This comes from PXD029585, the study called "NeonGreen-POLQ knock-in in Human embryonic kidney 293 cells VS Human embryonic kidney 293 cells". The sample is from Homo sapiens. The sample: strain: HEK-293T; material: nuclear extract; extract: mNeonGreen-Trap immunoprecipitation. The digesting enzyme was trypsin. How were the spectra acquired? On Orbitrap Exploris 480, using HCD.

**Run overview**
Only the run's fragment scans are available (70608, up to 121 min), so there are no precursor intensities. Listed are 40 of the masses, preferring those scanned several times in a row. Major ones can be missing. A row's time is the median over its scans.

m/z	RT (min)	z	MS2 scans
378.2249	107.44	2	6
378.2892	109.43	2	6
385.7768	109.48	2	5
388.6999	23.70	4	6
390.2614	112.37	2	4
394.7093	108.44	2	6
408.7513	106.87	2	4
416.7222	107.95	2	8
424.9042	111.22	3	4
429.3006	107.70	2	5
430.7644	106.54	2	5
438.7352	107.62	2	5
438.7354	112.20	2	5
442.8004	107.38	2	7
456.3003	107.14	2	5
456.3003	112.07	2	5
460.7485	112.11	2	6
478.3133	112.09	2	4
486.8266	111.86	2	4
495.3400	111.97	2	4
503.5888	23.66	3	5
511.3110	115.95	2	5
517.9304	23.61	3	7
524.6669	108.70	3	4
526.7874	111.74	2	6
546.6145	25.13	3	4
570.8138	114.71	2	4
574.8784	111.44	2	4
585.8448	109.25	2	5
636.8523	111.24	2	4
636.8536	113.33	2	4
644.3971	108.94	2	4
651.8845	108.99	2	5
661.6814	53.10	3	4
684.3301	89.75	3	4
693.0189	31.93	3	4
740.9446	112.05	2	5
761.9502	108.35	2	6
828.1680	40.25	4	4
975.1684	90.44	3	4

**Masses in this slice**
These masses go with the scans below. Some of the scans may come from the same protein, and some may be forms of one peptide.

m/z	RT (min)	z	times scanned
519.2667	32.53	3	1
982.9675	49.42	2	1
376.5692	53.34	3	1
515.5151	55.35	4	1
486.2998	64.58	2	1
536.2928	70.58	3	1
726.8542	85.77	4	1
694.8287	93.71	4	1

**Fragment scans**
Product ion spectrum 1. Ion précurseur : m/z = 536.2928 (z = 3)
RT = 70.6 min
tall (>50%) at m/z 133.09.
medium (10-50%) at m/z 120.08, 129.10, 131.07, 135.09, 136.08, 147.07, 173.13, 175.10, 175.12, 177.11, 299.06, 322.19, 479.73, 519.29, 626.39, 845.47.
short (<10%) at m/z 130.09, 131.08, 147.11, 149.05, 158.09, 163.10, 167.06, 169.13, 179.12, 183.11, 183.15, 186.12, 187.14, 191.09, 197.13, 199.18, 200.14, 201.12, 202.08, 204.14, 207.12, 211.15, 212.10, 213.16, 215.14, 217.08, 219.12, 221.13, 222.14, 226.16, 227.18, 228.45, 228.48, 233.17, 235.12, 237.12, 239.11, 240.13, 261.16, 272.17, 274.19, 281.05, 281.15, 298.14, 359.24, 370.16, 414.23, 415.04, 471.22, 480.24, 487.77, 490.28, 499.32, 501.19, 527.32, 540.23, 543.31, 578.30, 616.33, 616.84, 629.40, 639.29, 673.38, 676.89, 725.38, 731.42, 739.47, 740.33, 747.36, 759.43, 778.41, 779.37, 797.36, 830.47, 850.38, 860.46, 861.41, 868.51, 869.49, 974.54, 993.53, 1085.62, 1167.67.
Rank 1: KADVIVLAGTVCDFR 99%
Marked peaks:
- 120.08: imm F
- 158.09: y1-NH3
- 175.12: y1
- 183.11: b2-NH3
- 200.14: b2
- 298.14: b3-NH3
- 322.19: y2
- 414.23: b4
- 499.32: a5
- 527.32: b5
- 540.23: y4
- 626.39: b6
- 639.29: y5
- 739.47: b7
- 740.33: y6
- 797.36: y7
- 850.38: y8-H2O

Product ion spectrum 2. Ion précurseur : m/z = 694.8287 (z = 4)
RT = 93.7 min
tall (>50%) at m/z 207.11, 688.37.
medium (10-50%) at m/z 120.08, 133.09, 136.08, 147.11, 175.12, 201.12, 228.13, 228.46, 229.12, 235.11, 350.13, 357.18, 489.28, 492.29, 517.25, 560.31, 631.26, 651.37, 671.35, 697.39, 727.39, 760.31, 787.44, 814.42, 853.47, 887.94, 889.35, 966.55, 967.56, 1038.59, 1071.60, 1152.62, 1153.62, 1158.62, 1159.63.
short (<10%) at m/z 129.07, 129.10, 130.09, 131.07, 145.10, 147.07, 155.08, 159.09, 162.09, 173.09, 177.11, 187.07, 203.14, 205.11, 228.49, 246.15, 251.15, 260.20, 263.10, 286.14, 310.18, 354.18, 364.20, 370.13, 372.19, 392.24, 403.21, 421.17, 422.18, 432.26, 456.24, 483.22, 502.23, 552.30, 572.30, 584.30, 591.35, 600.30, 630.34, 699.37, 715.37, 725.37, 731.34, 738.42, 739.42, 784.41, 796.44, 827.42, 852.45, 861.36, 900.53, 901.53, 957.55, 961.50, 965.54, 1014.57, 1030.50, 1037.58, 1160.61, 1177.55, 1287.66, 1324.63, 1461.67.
Rank 1: DRTEEEEISLIHFFGEEYLEYK 99%
Marked peaks:
- 120.08: imm F
- 129.10: y1-H2O
- 130.09: y1-NH3
- 136.08: imm Y
- 147.11: y1
- 310.18: y2
- 502.23: b4
- 552.30: y4
- 715.37: y5
- 731.34: y11 2+
- 760.31: b6
- 861.36: a7
- 887.94: y14 2+
- 889.35: b7
- 1177.55: y9
- 1324.63: y10
- 1461.67: y11
Looks chimeric with: SFDALNFVTMLK [z=2] - b2 235.11, y2 260.20, b3 350.13, y4 492.29, y5 591.35, y6 738.42

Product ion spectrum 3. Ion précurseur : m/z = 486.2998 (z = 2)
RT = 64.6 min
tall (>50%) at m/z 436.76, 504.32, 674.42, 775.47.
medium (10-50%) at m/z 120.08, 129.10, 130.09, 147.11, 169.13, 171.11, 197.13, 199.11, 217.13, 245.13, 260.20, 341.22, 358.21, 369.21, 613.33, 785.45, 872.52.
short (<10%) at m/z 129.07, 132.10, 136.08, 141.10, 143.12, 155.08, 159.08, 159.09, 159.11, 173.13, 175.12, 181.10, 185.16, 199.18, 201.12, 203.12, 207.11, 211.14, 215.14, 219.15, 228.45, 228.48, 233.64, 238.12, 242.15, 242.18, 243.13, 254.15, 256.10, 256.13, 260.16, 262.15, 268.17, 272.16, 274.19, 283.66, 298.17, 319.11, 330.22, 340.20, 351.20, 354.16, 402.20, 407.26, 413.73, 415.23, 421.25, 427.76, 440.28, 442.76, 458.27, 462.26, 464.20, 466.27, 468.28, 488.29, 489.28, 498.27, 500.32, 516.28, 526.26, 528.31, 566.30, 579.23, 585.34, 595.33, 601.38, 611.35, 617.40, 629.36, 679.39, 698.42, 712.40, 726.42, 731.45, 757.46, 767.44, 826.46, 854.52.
Rank 1: VPTGLPFIK 99%
Marked peaks:
- 120.08: imm F
- 129.10: y1-H2O
- 130.09: y1-NH3
- 143.12: int. GL-CO
- 147.11: y1
- 159.08: int. TG
- 169.13: a2
- 171.11: int. GL
- 181.10: int. PT-H2O
- 197.13: b2
- 199.11: int. PT
- 211.14: int. LP
- 217.13: int. PF-CO
- 238.12: int. PTG-H2O
- 242.18: y2-H2O
- 245.13: int. PF
- 256.13: int. PTG
- 260.20: y2
- 268.17: int. GLP
- 298.17: b3
- 358.21: int. LPF
- 369.21: int. PTGL
- 407.26: y3
- 415.23: int. GLPF
- 427.76: y8-H2O 2+
- 436.76: y8 2+
- 440.28: a5
- 466.27: int. PTGLP
- 468.28: b5
- 504.32: y4
- 613.33: int. PTGLPF
- 617.40: y5
- 674.42: y6
- 712.40: b7
- 757.46: y7-H2O
- 775.47: y7
- 872.52: y8

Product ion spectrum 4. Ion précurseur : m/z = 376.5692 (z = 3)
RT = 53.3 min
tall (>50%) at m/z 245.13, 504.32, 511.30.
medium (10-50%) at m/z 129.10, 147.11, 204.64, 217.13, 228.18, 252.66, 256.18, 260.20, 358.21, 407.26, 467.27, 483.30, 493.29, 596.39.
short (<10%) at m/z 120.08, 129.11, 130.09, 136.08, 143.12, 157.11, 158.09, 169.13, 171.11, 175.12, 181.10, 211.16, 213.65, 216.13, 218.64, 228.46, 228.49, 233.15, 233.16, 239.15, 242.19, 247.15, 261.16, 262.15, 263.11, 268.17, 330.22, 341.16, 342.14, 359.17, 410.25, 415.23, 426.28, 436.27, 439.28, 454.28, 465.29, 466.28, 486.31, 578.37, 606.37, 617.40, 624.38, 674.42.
Relative to scan 3, the neutral mass is about 156.10 Da heavier. Recurring here: scan 3's y1, y2, y3, y4, y5 and y6. Shifted by that mass: scan 3's b3 to 454.28 (b4 here), b5 to 624.38 (b6 here).
Rank 1: RVPTGLPFIK 99%
Marked peaks:
- 120.08: b2-NH3 2+
- 129.10: y1-H2O
- 129.11: a1
- 130.09: y1-NH3
- 143.12: int. GL-CO
- 147.11: y1
- 171.11: int. GL
- 217.13: int. PF-CO
- 218.64: b4-H2O 2+
- 228.18: a2
- 233.16: int. FI-CO
- 239.15: b2-NH3
- 242.19: y2-H2O
- 245.13: int. PF
- 247.15: b5-H2O 2+
- 252.66: y4 2+
- 256.18: b2
- 260.20: y2
- 261.16: int. FI
- 268.17: int. GLP
- 358.21: int. LPF
- 407.26: y3
- 415.23: int. GLPF
- 426.28: a4
- 436.27: b4-H2O
- 454.28: b4
- 483.30: a5
- 486.31: y4-H2O
- 493.29: b5-H2O
- 504.32: y4
- 511.30: b5
- 596.39: a6
- 606.37: b6-H2O
- 617.40: y5
- 624.38: b6
- 674.42: y6

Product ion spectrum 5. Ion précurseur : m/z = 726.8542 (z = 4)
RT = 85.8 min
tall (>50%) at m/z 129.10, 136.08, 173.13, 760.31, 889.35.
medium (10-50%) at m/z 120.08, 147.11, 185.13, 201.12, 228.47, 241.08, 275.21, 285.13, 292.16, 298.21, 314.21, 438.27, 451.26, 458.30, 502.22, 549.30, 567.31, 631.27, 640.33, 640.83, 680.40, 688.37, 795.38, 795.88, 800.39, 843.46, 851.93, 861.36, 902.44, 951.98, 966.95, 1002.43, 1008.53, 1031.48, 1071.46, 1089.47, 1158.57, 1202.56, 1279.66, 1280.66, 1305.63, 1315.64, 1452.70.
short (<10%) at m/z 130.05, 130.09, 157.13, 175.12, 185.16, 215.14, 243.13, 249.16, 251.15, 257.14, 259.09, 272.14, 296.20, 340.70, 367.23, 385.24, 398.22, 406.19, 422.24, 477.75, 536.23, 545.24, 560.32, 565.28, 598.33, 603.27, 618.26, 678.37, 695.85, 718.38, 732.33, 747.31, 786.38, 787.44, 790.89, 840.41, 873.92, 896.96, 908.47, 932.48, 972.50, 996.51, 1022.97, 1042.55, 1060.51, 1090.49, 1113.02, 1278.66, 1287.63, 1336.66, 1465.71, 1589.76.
Against scan 2, the neutral mass is about 128.10 Da heavier. Shared peaks include that scan's b4, b6, b7 and y1. Shifted by that mass: scan 2's y2 to 438.27 (y3 here), y4 to 680.40 (y5 here), y5 to 843.46 (y6 here), y9 to 1305.63 (y10 here), y11 to 1589.76 (y12 here).
Rank 1: DRTEEEEISLIHFFGEEYLEYKK 99%
Marked peaks:
- 120.08: imm F
- 129.10: y1-H2O
- 130.09: y1-NH3
- 136.08: imm Y
- 147.11: y1
- 215.14: int. EI-CO
- 241.08: int. EE-H2O
- 243.13: int. EI
- 251.15: int. IH
- 257.14: int. HF-CO
- 259.09: int. EE
- 272.14: b2
- 275.21: y2
- 285.13: int. HF
- 292.16: int. YK
- 340.70: y5 2+
- 398.22: int. IHF
- 406.19: int. EYL
- 422.24: y6 2+
- 438.27: y3
- 451.26: int. SLIH
- 477.75: y7-H2O 2+
- 502.22: b4
- 536.23: b9-H2O 2+
- 545.24: b9 2+
- 549.30: y4-H2O
- 567.31: y4
- 603.27: a5
- 631.27: b5
- 680.40: y5
- 760.31: b6
- 786.38: y12-H2O 2+
- 795.38: y12 2+
- 795.88: y12 2+ iso1
- 800.39: b13 2+
- 843.46: y6
- 851.93: y13 2+
- 861.36: a7
- 873.92: b14 2+
- 889.35: b7
- 902.44: b15 2+
- 908.47: y14 2+
- 951.98: y15 2+
- 966.95: b16 2+
- 972.50: y7
- 1002.43: b8
- 1008.53: y16 2+
- 1022.97: b17-NH3 2+
- 1031.48: b17 2+
- 1071.46: b9-H2O
- 1089.47: b9
- 1113.02: b18 2+
- 1158.57: y9
- 1202.56: b10
- 1287.63: y10-H2O
- 1305.63: y10
- 1315.64: b11
- 1452.70: b12
- 1589.76: y12
Looks chimeric with: SILALVDGQPWDMYKPLTK [z=3] - b2 201.12, b3 314.21, b4 385.24, y4 458.30, y10 1278.66

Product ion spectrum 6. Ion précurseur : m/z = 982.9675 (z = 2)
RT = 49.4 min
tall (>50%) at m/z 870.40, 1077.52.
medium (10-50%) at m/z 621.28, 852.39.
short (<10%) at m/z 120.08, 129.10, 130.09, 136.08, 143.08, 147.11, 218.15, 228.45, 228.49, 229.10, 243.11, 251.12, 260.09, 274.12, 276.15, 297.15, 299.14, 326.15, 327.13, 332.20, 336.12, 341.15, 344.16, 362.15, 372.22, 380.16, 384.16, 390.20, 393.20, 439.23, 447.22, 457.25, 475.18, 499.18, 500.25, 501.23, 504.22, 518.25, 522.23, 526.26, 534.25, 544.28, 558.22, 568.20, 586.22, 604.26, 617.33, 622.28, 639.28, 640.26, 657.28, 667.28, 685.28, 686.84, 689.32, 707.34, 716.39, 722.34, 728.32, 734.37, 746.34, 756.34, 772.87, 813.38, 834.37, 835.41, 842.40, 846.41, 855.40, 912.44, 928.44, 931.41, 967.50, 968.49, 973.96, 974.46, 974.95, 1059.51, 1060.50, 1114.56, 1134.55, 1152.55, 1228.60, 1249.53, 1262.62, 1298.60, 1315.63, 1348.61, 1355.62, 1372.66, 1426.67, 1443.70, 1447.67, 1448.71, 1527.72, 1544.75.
Rank 1: AAMFTAGSNFNHVVQNEK 99%
Marked peaks:
- 120.08: imm F
- 129.10: y1-H2O
- 130.09: y1-NH3
- 143.08: b2
- 147.11: y1
- 274.12: b3
- 276.15: y2
- 362.15: int. MFT-H2O
- 380.16: int. MFT
- 390.20: y3
- 500.25: y4-H2O
- 501.23: y4-NH3
- 518.25: y4
- 522.23: b5
- 617.33: y5
- 686.84: y12 2+
- 716.39: y6
- 722.34: y13 2+
- 772.87: y14 2+
- 846.41: y15 2+
- 967.50: y8
- 973.96: p-H2O 2+
- 974.46: p-NH3 2+
- 1114.56: y9
- 1228.60: y10
- 1249.53: b12
- 1298.60: y11-NH3
- 1315.63: y11
- 1348.61: b13
- 1355.62: y12-NH3
- 1372.66: y12
- 1426.67: y13-NH3
- 1443.70: y13
- 1447.67: b14
- 1527.72: y14-NH3
- 1544.75: y14

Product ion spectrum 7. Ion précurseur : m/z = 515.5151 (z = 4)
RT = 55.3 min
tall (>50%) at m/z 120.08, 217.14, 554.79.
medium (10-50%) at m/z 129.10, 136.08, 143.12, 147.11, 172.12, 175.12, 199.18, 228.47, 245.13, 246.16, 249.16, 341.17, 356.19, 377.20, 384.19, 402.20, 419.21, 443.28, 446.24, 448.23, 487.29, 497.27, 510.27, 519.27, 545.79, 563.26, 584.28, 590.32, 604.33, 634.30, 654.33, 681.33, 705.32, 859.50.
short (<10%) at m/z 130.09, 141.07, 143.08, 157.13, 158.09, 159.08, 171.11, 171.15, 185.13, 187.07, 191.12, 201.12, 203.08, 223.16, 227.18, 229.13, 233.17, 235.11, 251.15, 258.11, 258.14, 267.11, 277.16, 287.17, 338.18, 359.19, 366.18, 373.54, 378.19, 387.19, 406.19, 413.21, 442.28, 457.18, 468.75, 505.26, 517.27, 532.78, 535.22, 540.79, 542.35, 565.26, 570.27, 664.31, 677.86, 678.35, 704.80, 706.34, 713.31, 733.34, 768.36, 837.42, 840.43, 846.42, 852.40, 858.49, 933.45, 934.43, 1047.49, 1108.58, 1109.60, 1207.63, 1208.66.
Rank 1: VVDTRHEVTAVFAADAMAR 99%
Marked peaks:
- 120.08: imm F
- 143.08: int. AA
- 143.12: int. AV-CO
- 158.09: y1-NH3
- 159.08: int. AD-CO
- 171.11: int. AV
- 171.15: a2
- 175.12: y1
- 187.07: int. AD
- 201.12: int. VT
- 203.08: int. AM
- 229.13: y2-NH3
- 246.16: y2
- 258.11: int. AAD
- 267.11: int. HE
- 277.16: b5-H2O 2+
- 366.18: int. HEV
- 377.20: y3
- 419.21: b7 2+
- 448.23: y4
- 468.75: b8 2+
- 510.27: b9-H2O 2+
- 519.27: b9 2+
- 545.79: b10-H2O 2+
- 554.79: b10 2+
- 563.26: y5
- 604.33: b11 2+
- 634.30: y6
- 677.86: b12 2+
- 705.32: y7
- 837.42: b7
- 852.40: y8
- 933.45: y9-H2O
- 1108.58: b10
- 1207.63: b11

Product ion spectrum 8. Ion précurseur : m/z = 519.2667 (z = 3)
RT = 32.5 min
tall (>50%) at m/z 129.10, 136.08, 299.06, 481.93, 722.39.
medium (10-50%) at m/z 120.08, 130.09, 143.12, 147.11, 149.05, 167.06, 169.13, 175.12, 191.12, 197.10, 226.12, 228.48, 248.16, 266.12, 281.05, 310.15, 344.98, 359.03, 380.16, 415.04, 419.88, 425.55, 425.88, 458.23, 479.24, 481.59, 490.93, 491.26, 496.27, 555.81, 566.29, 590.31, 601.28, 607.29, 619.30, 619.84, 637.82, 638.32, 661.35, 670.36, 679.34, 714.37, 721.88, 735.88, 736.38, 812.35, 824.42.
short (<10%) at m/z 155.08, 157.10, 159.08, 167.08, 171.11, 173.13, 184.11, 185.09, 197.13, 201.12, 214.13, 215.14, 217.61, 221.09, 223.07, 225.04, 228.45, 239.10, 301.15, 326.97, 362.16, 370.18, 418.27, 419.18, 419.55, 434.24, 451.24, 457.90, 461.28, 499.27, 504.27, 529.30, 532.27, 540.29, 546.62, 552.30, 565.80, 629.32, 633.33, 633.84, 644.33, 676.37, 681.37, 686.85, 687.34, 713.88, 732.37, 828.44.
Rank 1: GSHHLSIYAENSLK 99%
Marked peaks:
- 129.10: y1-H2O
- 130.09: y1-NH3
- 136.08: imm Y
- 147.11: y1
- 301.15: b6-H2O 2+
- 310.15: b6 2+
- 419.18: b4
- 461.28: y4
- 532.27: b5
- 590.31: y5
- 601.28: b6-H2O
- 619.30: b6
- 629.32: y11-NH3 2+
- 644.33: y6-NH3
- 661.35: y6
- 714.37: b7-H2O
- 732.37: b7
- 824.42: y7

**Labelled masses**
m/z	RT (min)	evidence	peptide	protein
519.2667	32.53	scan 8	GSHHLSIYAENSLK	SECISBP2
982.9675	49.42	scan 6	AAMFTAGSNFNHVVQNEK	ICMT
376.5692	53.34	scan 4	RVPTGLPFIK	ICMT
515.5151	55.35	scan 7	VVDTRHEVTAVFAADAMAR	ILVBL
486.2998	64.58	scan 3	VPTGLPFIK	ICMT
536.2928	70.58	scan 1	KADVIVLAGTVCDFR	ILVBL
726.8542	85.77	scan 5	DRTEEEEISLIHFFGEEYLEYKK	ICMT
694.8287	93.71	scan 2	DRTEEEEISLIHFFGEEYLEYK	ICMT

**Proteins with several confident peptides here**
- Scans 1 and 7: 2 peptides of 2-hydroxyacyl-CoA lyase 2 (ILVBL, A1L0T0). These scans cover residues 92-110 and 343-357 of its 632 residues.
- Scans 2, 3, 4, 5 and 6: 5 peptides of Protein-S-isoprenylcysteine O-methyltransferase (ICMT, O60725). These scans cover residues 176-193 and 246-278 of its 284 residues.